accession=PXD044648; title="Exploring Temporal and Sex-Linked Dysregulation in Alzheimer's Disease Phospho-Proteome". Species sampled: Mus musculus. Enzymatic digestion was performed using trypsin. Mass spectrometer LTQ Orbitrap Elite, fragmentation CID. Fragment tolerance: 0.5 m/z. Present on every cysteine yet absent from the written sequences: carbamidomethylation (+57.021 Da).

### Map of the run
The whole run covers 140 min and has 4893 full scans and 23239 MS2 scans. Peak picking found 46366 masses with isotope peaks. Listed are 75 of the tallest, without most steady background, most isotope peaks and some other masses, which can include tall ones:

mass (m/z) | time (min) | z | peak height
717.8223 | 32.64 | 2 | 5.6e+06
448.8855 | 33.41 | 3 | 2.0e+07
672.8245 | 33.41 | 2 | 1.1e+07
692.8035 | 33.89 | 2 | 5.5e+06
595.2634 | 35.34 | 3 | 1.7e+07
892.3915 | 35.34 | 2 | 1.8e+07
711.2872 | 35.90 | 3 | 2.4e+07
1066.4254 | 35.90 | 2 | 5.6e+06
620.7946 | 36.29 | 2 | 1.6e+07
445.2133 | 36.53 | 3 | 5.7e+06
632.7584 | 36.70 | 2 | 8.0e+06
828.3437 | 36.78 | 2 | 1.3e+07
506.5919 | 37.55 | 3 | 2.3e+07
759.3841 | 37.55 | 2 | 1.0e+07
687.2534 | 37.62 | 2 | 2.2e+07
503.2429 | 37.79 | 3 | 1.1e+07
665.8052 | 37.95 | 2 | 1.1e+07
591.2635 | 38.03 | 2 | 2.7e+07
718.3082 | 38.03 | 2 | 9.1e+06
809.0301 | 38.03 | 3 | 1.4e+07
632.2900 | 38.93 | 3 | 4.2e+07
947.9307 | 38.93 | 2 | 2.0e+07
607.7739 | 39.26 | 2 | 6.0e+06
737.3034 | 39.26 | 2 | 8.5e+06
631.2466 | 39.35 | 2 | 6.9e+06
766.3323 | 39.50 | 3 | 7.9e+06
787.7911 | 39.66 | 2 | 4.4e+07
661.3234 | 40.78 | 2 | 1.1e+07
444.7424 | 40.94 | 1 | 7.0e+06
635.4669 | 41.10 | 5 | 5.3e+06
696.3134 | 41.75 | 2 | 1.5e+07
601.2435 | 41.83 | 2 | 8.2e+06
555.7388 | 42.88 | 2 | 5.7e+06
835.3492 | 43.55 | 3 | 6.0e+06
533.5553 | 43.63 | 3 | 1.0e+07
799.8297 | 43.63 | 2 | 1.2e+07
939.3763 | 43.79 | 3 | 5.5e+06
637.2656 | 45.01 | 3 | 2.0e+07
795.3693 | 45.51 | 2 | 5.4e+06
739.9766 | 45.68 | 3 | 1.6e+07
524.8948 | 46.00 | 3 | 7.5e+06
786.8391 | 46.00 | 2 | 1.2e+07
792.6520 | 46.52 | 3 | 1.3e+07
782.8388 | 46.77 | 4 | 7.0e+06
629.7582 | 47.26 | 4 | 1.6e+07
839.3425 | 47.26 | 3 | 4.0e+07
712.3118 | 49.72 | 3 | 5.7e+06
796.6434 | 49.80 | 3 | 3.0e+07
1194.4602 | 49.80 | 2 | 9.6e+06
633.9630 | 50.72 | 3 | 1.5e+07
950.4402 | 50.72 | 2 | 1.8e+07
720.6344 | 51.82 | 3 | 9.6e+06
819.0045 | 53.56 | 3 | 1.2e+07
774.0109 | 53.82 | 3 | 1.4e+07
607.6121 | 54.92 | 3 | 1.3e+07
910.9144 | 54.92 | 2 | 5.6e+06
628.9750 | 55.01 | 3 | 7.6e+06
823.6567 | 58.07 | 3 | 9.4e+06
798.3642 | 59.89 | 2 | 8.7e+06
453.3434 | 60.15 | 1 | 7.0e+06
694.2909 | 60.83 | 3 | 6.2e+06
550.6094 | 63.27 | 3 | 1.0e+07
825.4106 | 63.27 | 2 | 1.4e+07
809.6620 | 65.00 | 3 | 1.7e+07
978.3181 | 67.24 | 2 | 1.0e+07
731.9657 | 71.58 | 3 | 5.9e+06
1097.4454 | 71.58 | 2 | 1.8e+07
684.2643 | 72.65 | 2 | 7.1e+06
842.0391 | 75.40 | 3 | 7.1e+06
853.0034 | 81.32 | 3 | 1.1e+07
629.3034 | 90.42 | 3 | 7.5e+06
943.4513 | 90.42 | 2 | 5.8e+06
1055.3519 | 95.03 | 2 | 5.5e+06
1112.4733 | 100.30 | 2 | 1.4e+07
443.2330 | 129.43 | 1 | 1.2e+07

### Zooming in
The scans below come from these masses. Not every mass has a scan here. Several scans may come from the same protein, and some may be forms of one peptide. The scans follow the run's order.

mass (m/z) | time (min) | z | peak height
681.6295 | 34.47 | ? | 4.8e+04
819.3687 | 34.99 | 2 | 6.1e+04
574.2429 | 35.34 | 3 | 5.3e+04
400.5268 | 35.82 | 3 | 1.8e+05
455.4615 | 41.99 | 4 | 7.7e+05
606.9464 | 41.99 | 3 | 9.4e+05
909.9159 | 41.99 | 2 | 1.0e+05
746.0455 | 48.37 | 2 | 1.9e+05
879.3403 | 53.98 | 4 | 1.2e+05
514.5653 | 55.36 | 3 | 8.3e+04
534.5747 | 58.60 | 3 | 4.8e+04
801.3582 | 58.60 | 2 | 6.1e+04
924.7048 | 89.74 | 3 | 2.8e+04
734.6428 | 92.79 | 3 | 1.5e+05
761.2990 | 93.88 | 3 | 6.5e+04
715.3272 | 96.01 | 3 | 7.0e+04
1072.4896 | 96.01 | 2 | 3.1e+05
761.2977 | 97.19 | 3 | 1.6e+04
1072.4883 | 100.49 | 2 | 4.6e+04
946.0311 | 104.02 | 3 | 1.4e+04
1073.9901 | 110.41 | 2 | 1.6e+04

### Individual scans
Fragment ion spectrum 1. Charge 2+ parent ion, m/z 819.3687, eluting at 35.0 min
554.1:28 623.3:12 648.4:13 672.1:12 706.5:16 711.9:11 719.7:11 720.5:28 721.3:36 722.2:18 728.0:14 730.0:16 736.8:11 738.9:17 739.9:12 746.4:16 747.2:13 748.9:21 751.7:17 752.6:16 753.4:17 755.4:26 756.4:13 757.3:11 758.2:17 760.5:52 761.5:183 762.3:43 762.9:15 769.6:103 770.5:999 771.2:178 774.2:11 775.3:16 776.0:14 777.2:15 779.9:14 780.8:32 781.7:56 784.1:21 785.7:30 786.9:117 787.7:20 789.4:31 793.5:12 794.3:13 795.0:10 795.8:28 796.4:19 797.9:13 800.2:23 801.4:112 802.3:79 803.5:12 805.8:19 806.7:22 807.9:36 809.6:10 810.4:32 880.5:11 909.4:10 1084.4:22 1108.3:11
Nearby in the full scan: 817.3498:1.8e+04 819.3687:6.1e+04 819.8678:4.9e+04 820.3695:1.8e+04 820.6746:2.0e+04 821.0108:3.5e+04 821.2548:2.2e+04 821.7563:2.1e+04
Identified fragments:
  789.4 y_6
  1084.4 y_9 +S[Phospho]GA
  762.3 y_13 2+
  554.1 b_5
  721.3 b_6 +S[Phospho]
  770.5 prec-H3PO4 2+
  810.4 prec-H2O 2+
  722.2 b_6 13C
Peptide call: NRAPDS[Phospho]GAEVEREK (prob. 98%)
Source protein: Microtubule-associated protein 1A (Map1a, Q9QYR6)

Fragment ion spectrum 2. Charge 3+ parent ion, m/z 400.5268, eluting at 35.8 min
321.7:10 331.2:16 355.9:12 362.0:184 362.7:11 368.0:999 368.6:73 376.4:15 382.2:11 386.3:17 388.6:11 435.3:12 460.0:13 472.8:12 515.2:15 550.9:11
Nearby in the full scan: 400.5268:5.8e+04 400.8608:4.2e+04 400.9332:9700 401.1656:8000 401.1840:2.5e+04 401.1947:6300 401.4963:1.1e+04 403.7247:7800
Identified fragments:
  368.0 prec-H3PO4 3+
Peptide call: VRTES[Phospho]SEALK (prob. 40%) / VRTESS[Phospho]EALK (prob. 30%) / VRT[Phospho]ESSEALK (prob. 20%)
The fragments leave the site open.
Source protein: Microtubule-associated protein 1A (Map1a, Q9QYR6)

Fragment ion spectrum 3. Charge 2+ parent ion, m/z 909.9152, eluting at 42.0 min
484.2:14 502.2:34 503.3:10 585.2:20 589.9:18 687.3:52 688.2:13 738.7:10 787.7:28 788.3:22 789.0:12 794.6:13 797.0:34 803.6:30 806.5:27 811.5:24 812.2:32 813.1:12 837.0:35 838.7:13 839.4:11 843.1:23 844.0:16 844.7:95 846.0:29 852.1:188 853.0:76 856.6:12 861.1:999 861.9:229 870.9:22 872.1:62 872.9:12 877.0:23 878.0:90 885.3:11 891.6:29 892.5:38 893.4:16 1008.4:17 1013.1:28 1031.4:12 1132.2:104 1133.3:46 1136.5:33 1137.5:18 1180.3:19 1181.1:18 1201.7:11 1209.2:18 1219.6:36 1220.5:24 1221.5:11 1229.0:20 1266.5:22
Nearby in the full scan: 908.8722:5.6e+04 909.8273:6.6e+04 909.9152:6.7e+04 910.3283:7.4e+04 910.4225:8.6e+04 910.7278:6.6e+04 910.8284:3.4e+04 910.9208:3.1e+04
Identified fragments:
  502.2 y_4
  811.5 y_6 +KT[Phospho]
  1136.5 b_9
  803.6 y_13-H3PO4 2+
  1219.6 b_10-H3PO4
  861.1 prec-H3PO4 2+
  503.3 y_4 13C
  1137.5 b_9 13C
  1220.5 b_10-H3PO4 13C
Peptide call: DEHLELRDKT[Phospho]PEEK (prob. 99%)
Source protein: Microtubule-associated protein 1A (Map1a, Q9QYR6)

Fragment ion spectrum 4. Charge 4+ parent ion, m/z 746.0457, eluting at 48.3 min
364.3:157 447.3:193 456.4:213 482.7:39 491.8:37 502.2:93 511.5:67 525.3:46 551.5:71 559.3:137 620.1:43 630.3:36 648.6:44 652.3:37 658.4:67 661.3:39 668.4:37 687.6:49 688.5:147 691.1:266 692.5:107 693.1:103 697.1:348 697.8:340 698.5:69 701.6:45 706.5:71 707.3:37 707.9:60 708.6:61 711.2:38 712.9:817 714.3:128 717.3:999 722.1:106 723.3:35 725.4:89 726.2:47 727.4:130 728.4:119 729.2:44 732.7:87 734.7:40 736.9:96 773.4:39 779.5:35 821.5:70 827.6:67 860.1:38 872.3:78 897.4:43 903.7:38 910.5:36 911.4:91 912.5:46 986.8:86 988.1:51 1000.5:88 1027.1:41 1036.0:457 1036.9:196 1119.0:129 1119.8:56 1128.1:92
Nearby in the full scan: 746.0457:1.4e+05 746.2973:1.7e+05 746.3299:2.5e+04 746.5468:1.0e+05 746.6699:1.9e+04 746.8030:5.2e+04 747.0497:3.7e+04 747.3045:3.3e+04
Identified fragments: no ion series assigned
Peptide call: not identified

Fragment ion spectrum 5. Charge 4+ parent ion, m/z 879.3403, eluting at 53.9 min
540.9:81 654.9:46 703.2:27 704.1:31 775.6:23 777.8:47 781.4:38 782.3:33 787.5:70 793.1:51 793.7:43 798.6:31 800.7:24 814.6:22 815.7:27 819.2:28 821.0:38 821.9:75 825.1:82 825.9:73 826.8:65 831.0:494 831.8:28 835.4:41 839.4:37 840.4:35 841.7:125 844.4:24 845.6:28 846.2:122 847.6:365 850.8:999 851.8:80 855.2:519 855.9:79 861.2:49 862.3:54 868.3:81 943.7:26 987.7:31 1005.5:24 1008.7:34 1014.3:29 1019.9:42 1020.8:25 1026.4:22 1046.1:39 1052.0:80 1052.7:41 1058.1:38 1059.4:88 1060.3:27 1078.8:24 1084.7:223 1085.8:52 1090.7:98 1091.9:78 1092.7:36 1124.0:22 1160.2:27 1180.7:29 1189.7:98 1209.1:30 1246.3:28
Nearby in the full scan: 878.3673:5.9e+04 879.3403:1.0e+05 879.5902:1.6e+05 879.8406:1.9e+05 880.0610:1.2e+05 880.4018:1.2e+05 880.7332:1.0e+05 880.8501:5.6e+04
Identified fragments:
  540.9 y_9 2+
  850.8 b_23 3+
  1090.7 b_29 3+
  855.2 prec-H3PO4 4+
Peptide call: EGEAAGGDHETES[Phospho]TS[Phospho]DKETDIDDRYGDLDAR (prob. 15%) / EGEAAGGDHET[Phospho]ESTS[Phospho]DKETDIDDRYGDLDAR (prob. 10%) / EGEAAGGDHETES[Phospho]TSDKET[Phospho]DIDDRYGDLDAR (prob. 10%) / EGEAAGGDHET[Phospho]ESTSDKET[Phospho]DIDDRYGDLDAR (prob. 10%)
The fragments leave the site open.
Source protein: Phosphatidate cytidylyltransferase 1 (Cds1, P98191), if the peptide is right

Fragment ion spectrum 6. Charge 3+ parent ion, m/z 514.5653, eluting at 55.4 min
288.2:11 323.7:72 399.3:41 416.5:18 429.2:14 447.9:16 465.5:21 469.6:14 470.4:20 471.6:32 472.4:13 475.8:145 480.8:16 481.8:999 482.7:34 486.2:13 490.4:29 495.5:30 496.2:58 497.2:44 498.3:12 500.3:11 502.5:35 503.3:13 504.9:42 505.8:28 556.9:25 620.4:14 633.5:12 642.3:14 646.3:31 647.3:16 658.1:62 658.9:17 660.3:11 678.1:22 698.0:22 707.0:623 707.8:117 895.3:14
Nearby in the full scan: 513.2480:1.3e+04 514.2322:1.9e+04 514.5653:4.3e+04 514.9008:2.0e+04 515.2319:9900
Identified fragments: no ion series assigned
Peptide call: no confident match

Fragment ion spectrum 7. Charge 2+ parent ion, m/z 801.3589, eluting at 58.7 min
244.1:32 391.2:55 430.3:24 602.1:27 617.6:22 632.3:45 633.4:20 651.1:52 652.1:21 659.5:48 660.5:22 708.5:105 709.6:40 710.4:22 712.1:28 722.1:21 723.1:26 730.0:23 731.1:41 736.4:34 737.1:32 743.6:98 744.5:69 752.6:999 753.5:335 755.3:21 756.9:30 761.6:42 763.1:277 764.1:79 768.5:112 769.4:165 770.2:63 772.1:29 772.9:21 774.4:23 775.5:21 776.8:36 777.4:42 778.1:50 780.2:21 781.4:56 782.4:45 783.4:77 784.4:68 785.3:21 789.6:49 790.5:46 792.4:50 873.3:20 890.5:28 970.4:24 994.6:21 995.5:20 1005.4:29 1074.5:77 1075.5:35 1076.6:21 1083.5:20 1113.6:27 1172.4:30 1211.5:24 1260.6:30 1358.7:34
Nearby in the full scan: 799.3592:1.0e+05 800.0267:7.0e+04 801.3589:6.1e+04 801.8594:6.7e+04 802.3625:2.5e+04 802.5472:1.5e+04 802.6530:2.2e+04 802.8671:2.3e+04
Identified fragments:
  244.1 y_2 +PK
  391.2 y_3 +F
  632.3 y_5 +LQ
  761.6 y_6 +E
  890.5 y_7 +E
  1005.4 y_8 +D
  1172.4 y_9 +S[Phospho]
  708.5 y_11 2+ +DK
  430.3 b_4
  712.1 b_6 +S[Phospho]D
  970.4 b_8 +EE
  1083.5 b_9 +L
  1211.5 b_10 +Q
  1358.7 b_11 +F
  873.3 y_7-NH3
  1074.5 y_9-H3PO4
  1113.6 b_10-H3PO4
  1260.6 b_11-H3PO4
  743.6 y_6-H2O or b_7-H3PO4
  752.6 prec-H3PO4 2+
  633.4 y_5 13C
  1075.5 y_9-H3PO4 13C
Peptide call: SVDKS[Phospho]DEELQFPK (prob. 99%)
Source protein: Protein spire homolog 1 (Spire1, Q52KF3)

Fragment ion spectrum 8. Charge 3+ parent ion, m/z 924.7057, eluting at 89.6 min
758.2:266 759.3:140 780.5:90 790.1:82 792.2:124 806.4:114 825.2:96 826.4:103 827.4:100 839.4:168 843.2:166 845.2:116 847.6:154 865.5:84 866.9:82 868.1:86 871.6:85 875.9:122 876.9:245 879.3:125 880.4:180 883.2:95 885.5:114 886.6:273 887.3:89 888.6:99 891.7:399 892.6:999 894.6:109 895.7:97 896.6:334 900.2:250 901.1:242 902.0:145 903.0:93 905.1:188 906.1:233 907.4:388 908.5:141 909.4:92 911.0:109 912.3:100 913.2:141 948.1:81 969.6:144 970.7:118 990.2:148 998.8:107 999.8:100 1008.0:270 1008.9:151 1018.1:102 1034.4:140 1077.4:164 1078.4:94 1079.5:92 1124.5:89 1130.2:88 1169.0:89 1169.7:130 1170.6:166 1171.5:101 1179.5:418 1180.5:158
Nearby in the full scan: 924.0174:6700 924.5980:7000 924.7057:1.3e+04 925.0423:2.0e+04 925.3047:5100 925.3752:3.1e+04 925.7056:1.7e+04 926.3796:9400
Identified fragments:
  843.2 y_7
  990.2 y_8 +F
  1077.4 y_9 +S
  1008.0 y_17 2+
  1179.5 y_20 2+ +PM[Oxidation]V
  758.2 b_6
  907.4 b_7-H2O
  759.3 b_6 13C
  908.5 b_7-H2O 13C
  1078.4 y_9 13C
Peptide call: DLWPM[Oxidation]VS[Phospho]PEDTQSLSFSEES[Phospho]PSK (prob. 50%) / DLWPM[Oxidation]VSPEDTQS[Phospho]LSFSEES[Phospho]PSK (prob. 10%) / DLWPM[Oxidation]VS[Phospho]PEDTQSLSFSEESPS[Phospho]K (prob. 10%) / DLWPM[Oxidation]VSPEDT[Phospho]QSLSFSEES[Phospho]PSK (prob. 10%)
The fragments leave the site open.
Source protein: Microtubule-associated protein 1A (Map1a, Q9QYR6), if the peptide is right

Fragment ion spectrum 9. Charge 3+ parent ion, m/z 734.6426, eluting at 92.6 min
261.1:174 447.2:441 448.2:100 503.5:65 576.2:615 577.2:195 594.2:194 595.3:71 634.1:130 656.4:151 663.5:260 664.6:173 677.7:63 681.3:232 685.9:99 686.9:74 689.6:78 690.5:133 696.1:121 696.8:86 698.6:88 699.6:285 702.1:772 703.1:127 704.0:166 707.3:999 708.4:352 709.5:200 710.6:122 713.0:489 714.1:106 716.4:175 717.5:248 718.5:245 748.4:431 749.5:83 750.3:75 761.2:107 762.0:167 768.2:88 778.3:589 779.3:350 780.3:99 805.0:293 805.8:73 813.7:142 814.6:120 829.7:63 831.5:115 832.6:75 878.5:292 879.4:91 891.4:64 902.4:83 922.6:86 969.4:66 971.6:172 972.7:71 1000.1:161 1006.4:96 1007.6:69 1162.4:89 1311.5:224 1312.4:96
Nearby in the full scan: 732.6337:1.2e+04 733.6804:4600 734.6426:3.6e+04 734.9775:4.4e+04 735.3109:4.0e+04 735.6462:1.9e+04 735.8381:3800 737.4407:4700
Identified fragments:
  261.1 y_3 +GGK
  447.2 y_4 +W
  707.3 y_6 +ME
  778.3 y_7 +A
  891.4 y_8 +L
  1006.4 y_9 +D
  634.1 y_11 2+ +ME
  594.2 b_5
  681.3 b_6 +S
  768.2 b_7 +S
  1311.5 b_12
  656.4 b_12 2+
  713.0 b_13 2+ +L
  748.4 b_14 2+ +A
  813.7 b_15 2+ +M
  878.5 b_16 2+ +E
  971.6 b_17 2+ +W
  1000.1 b_18 2+ +G
  704.0 b_13-H2O 2+
  699.6 b_14-H3PO4 2+
  829.7 b_16-H3PO4 2+
  922.6 b_17-H3PO4 2+
  576.2 y_5 or b_5-H2O
  805.0 y_15 2+ or b_15-H2O 2+
  702.1 prec-H3PO4 3+
  448.2 y_4 13C
  595.3 b_5 13C
  708.4 y_6 13C
  779.3 y_7 13C
  1007.6 y_9 13C
  1312.4 b_12 13C
Peptide call: S[Phospho]PESLSSPAMEDLAMEWGGK (prob. 65%) / SPES[Phospho]LSSPAMEDLAMEWGGK (prob. 30%)
The fragments leave the site open.
Source protein: Microtubule-associated protein 1A (Map1a, Q9QYR6)

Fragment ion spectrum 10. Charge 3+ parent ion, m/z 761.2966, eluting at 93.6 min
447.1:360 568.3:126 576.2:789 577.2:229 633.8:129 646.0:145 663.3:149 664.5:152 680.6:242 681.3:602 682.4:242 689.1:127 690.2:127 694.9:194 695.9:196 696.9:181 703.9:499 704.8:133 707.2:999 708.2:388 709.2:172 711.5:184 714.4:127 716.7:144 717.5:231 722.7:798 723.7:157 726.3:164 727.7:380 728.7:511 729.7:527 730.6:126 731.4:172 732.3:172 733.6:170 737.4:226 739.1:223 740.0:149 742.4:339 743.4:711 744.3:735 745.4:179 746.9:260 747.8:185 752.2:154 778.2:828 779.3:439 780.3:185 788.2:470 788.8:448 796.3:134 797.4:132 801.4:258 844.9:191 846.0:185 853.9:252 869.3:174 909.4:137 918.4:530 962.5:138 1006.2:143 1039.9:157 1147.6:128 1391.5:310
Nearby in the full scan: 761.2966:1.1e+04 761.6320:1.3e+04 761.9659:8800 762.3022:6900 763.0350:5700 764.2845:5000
Identified fragments:
  447.1 y_4
  576.2 y_5 +E
  707.2 y_6 +M
  778.2 y_7 +A
  568.3 y_10 2+ +EDL
  633.8 y_11 2+ +M
  801.4 y_14 2+ +S[Phospho]PA
  681.3 b_6
  1391.5 b_12
  788.2 b_14 2+ +LA
  853.9 b_15 2+ +M
  918.4 b_16 2+ +E
  1039.9 b_18 2+ +WG
  690.2 y_6-NH3
  703.9 b_13-H3PO4 2+
  869.3 b_16-H3PO4 2+
  909.4 b_16-H2O 2+
  962.5 b_17-H3PO4 2+
  844.9 y_15 2+ or b_15-H2O 2+
  728.7 prec-H3PO4 3+
  577.2 y_5 13C
  682.4 b_6 13C
  708.2 y_6 13C
  779.3 y_7 13C
Peptide call: S[Phospho]PESLSS[Phospho]PAMEDLAMEWGGK (prob. 70%) / SPES[Phospho]LSS[Phospho]PAMEDLAMEWGGK (prob. 20%)
The fragments leave the site open.
Source protein: Microtubule-associated protein 1A (Map1a, Q9QYR6)

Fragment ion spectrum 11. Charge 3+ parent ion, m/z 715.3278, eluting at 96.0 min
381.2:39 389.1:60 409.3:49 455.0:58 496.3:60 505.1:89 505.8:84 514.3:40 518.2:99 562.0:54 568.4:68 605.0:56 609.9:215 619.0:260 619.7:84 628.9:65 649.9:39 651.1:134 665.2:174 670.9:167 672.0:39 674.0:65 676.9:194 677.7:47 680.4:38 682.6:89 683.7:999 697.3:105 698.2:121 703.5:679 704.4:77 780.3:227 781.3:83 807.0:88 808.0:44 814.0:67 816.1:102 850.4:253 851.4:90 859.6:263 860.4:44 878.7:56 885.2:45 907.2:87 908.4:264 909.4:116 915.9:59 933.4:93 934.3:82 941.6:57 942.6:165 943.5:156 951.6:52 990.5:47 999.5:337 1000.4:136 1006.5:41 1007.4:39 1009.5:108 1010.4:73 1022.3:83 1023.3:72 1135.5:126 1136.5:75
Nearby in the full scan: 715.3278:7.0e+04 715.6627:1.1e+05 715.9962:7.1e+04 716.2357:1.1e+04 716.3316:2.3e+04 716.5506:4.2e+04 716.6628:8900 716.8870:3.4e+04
Identified fragments:
  389.1 y_3 +ELK
  518.2 y_4 +E
  665.2 y_5 +F
  780.3 y_6 +D
  908.4 y_7 +Q
  1009.5 y_8 +T
  619.7 y_10 2+ +DL
  683.7 y_11 2+ +E
  816.1 y_13 2+ +S[Phospho]P
  859.6 y_14 2+ +S
  915.9 y_15 2+ +L
  951.6 y_16 2+ +A
  514.3 b_5
  907.2 b_8 +S[Phospho]PE
  1022.3 b_9 +D
  1135.5 b_10 +L
  999.5 b_17 2+
  850.4 y_14-H2O 2+
  680.4 b_7-H3PO4
  609.9 b_11-H2O 2+
  990.5 b_17-H2O 2+
  781.3 y_6 13C
  909.4 y_7 13C
  1010.4 y_8 13C
  1136.5 b_10 13C
Peptide call: ELALSS[Phospho]PEDLTQDFEELK (prob. 95%)
Source protein: Microtubule-associated protein 1A (Map1a, Q9QYR6)

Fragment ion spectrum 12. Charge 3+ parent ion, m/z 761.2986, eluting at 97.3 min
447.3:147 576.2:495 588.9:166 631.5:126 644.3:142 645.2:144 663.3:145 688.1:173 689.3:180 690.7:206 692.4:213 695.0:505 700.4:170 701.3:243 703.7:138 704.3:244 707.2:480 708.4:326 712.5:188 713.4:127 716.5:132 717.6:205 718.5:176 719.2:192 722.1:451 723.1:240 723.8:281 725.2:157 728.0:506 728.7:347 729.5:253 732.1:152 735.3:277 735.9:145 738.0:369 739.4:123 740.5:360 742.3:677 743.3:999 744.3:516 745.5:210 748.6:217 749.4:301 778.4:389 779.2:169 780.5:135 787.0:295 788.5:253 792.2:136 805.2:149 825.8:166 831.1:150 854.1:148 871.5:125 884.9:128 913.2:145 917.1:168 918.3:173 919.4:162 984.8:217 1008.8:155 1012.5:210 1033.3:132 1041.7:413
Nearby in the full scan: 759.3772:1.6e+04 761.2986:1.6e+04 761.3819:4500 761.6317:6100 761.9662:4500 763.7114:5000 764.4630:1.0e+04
Identified fragments:
  447.3 y_4
  576.2 y_5 +E
  707.2 y_6 +M
  778.4 y_7 +A
  788.5 b_14 2+
  854.1 b_15 2+ +M
  689.3 y_6-H2O
  703.7 b_13-H3PO4 2+
  739.4 b_14-H3PO4 2+
  918.3 b_9-H3PO4 or b_16 2+
  728.7 prec-H3PO4 3+
  779.2 y_7 13C
Peptide call: S[Phospho]PESLSS[Phospho]PAMEDLAMEWGGK (prob. 25%) / SPESLS[Phospho]S[Phospho]PAMEDLAMEWGGK (prob. 15%) / S[Phospho]PES[Phospho]LSSPAMEDLAMEWGGK (prob. 15%) / SPES[Phospho]LSS[Phospho]PAMEDLAMEWGGK (prob. 10%)
The fragments leave the site open.
Source protein: Microtubule-associated protein 1A (Map1a, Q9QYR6), if the peptide is right

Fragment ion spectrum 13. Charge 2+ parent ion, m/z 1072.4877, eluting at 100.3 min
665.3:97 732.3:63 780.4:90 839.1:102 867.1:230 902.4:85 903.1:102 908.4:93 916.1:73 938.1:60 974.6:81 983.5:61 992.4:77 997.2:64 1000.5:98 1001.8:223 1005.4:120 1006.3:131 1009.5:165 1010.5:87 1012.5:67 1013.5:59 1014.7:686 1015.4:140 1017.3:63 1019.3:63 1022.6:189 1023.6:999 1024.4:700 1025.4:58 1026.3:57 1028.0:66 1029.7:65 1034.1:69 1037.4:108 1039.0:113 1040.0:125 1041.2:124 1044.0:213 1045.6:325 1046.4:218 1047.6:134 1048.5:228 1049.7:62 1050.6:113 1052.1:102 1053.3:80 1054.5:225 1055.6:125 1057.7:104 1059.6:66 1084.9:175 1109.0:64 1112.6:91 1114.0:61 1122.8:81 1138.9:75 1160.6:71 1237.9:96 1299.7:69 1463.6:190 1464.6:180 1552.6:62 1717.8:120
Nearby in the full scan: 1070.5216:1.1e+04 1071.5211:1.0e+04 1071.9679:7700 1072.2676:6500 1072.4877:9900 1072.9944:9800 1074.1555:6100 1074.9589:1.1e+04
The same neutral mass as scan 11, in a different charge state, but 4 min later. Shared peaks include that scan's b_9, y_5, y_6, y_7, y_8 and y_15 2+.
Identified fragments:
  665.3 y_5
  780.4 y_6 +D
  908.4 y_7 +Q
  1009.5 y_8 +T
  1122.8 y_9 +L
  1237.9 y_10 +D
  1463.6 y_12 +PE
  732.3 y_12 2+
  1717.8 y_14 +SS[Phospho]
  916.1 y_15 2+ +L
  1022.6 b_9
  992.4 y_8-NH3
  867.1 y_15-H3PO4 2+
  1037.4 b_10-H3PO4
  1023.6 prec-H3PO4 2+
  1010.5 y_8 13C
  1464.6 y_12 13C
Peptide call: ELALSS[Phospho]PEDLTQDFEELK (prob. 65%) / ELALS[Phospho]SPEDLTQDFEELK (prob. 35%)
The fragments leave the site open.
Source protein: Microtubule-associated protein 1A (Map1a, Q9QYR6)

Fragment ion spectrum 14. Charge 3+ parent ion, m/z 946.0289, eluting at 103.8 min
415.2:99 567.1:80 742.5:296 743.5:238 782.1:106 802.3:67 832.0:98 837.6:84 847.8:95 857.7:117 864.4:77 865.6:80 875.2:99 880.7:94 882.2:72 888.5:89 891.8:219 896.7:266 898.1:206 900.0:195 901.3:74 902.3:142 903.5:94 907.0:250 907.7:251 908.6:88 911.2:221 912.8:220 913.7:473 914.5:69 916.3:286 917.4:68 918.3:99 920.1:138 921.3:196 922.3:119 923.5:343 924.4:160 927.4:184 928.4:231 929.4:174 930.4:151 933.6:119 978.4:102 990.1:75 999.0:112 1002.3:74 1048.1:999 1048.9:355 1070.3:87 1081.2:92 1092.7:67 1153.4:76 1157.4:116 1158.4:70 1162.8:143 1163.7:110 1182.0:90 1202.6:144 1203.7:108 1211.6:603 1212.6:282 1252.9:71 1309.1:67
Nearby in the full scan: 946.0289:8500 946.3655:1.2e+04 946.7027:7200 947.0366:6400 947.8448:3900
Identified fragments:
  923.5 y_7
  1070.3 y_8 +F
  1157.4 y_9 +S
  916.3 y_15 2+
  1048.1 y_17 2+ +S[Phospho]P
  1211.6 y_20 2+ +PMV
  415.2 b_3 +DLW
  742.5 b_6 +PMV
  802.3 y_14-H3PO4 2+
  999.0 y_17-H3PO4 2+
  1081.2 b_19-H3PO4 2+
  1252.9 b_21-H2O 2+
  1162.8 y_19 2+ or y_20-H3PO4 2+
  913.7 prec-H3PO4 3+
  924.4 y_7 13C
  1158.4 y_9 13C
Peptide call: DLWPMVS[Phospho]PEDTQSLSFSEES[Phospho]PS[Phospho]K (prob. 25%) / DLWPMVS[Phospho]PEDTQSLSFS[Phospho]EES[Phospho]PSK (prob. 20%) / DLWPMVS[Phospho]PEDTQSLS[Phospho]FSEES[Phospho]PSK (prob. 10%) / DLWPMVSPEDTQS[Phospho]LSFSEES[Phospho]PS[Phospho]K (prob. 5%)
The fragments leave the site open.
Source protein: Microtubule-associated protein 1A (Map1a, Q9QYR6), if the peptide is right

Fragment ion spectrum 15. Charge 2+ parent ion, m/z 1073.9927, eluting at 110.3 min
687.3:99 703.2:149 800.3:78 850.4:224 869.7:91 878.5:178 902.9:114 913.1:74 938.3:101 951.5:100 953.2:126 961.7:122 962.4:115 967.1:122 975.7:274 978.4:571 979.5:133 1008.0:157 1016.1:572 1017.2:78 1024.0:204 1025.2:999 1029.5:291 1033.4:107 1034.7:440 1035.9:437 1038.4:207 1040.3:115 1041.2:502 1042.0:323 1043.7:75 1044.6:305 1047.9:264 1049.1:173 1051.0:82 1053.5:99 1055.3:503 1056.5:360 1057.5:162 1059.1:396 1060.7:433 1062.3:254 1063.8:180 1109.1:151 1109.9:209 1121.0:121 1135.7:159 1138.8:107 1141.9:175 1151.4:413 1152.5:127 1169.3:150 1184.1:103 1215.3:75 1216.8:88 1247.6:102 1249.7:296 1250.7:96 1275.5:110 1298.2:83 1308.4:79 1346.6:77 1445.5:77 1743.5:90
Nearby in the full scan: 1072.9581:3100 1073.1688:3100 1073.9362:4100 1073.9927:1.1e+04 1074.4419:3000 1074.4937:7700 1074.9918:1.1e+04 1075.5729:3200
Identified fragments:
  703.2 y_7
  850.4 y_8 +F
  978.4 y_9 +Q
  1249.7 y_12 +GTL
  878.5 y_16 2+
  1169.3 b_10
  1743.5 b_15
  913.1 y_17-H3PO4 2+
  687.3 b_6-H3PO4
  800.3 b_7-H3PO4
  938.3 b_8-NH3
  1038.4 b_9-H2O
  1151.4 b_10-H2O
  1346.6 b_12-H3PO4
  1025.2 prec-H3PO4 2+
  979.5 y_9 13C
  1152.5 b_10-H2O 13C
  1250.7 y_12 13C
Peptide call: [Gln->pyro-Glu]-QLS[Phospho]PES[Phospho]LGTLQFGELSLGK (prob. 99%)
Source protein: Microtubule-associated protein 1A (Map1a, Q9QYR6)

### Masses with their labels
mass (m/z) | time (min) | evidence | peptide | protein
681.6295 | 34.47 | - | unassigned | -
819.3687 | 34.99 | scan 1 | NRAPDS[Phospho]GAEVEREK | Map1a
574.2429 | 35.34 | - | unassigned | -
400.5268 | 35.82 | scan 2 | VRTES[Phospho]SEALK (site uncertain) | Map1a
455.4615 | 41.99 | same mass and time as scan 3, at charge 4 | DEHLELRDKT[Phospho]PEEK | Map1a
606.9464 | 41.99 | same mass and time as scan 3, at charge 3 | DEHLELRDKT[Phospho]PEEK | Map1a
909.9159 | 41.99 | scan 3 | DEHLELRDKT[Phospho]PEEK | Map1a
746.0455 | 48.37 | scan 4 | unassigned | -
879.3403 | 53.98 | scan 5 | EGEAAGGDHETES[Phospho]TS[Phospho]DKETDIDDRYGDLDAR (only a guess) | Cds1, if the peptide is right
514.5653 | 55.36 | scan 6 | unassigned | -
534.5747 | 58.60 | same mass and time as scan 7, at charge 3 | SVDKS[Phospho]DEELQFPK | Spire1
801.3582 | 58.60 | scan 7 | SVDKS[Phospho]DEELQFPK | Spire1
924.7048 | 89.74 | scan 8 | DLWPM[Oxidation]VS[Phospho]PEDTQSLSFSEES[Phospho]PSK (only a guess) | Map1a, if the peptide is right
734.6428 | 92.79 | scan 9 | S[Phospho]PESLSSPAMEDLAMEWGGK (site uncertain) | Map1a
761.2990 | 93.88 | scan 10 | S[Phospho]PESLSS[Phospho]PAMEDLAMEWGGK (site uncertain) | Map1a
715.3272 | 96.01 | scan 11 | ELALSS[Phospho]PEDLTQDFEELK | Map1a
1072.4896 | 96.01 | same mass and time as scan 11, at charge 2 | ELALSS[Phospho]PEDLTQDFEELK | Map1a
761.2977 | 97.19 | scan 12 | S[Phospho]PESLSS[Phospho]PAMEDLAMEWGGK (only a guess) | Map1a, if the peptide is right
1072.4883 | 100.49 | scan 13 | ELALSS[Phospho]PEDLTQDFEELK (site uncertain) | Map1a
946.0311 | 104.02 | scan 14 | DLWPMVS[Phospho]PEDTQSLSFSEES[Phospho]PS[Phospho]K (only a guess) | Map1a, if the peptide is right
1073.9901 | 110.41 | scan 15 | [Gln->pyro-Glu]-QLS[Phospho]PES[Phospho]LGTLQFGELSLGK | Map1a

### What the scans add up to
- Scans 1, 2, 3, 9, 10, 11, 13 and 15: 6 peptides of Microtubule-associated protein 1A (Map1a, Q9QYR6). These scans cover residues 380-389, 522-539, 606-619, 1203-1221, 1310-1329 and 1463-1476 of its 2776 residues. Scans 8, 12 and 14 may belong here too.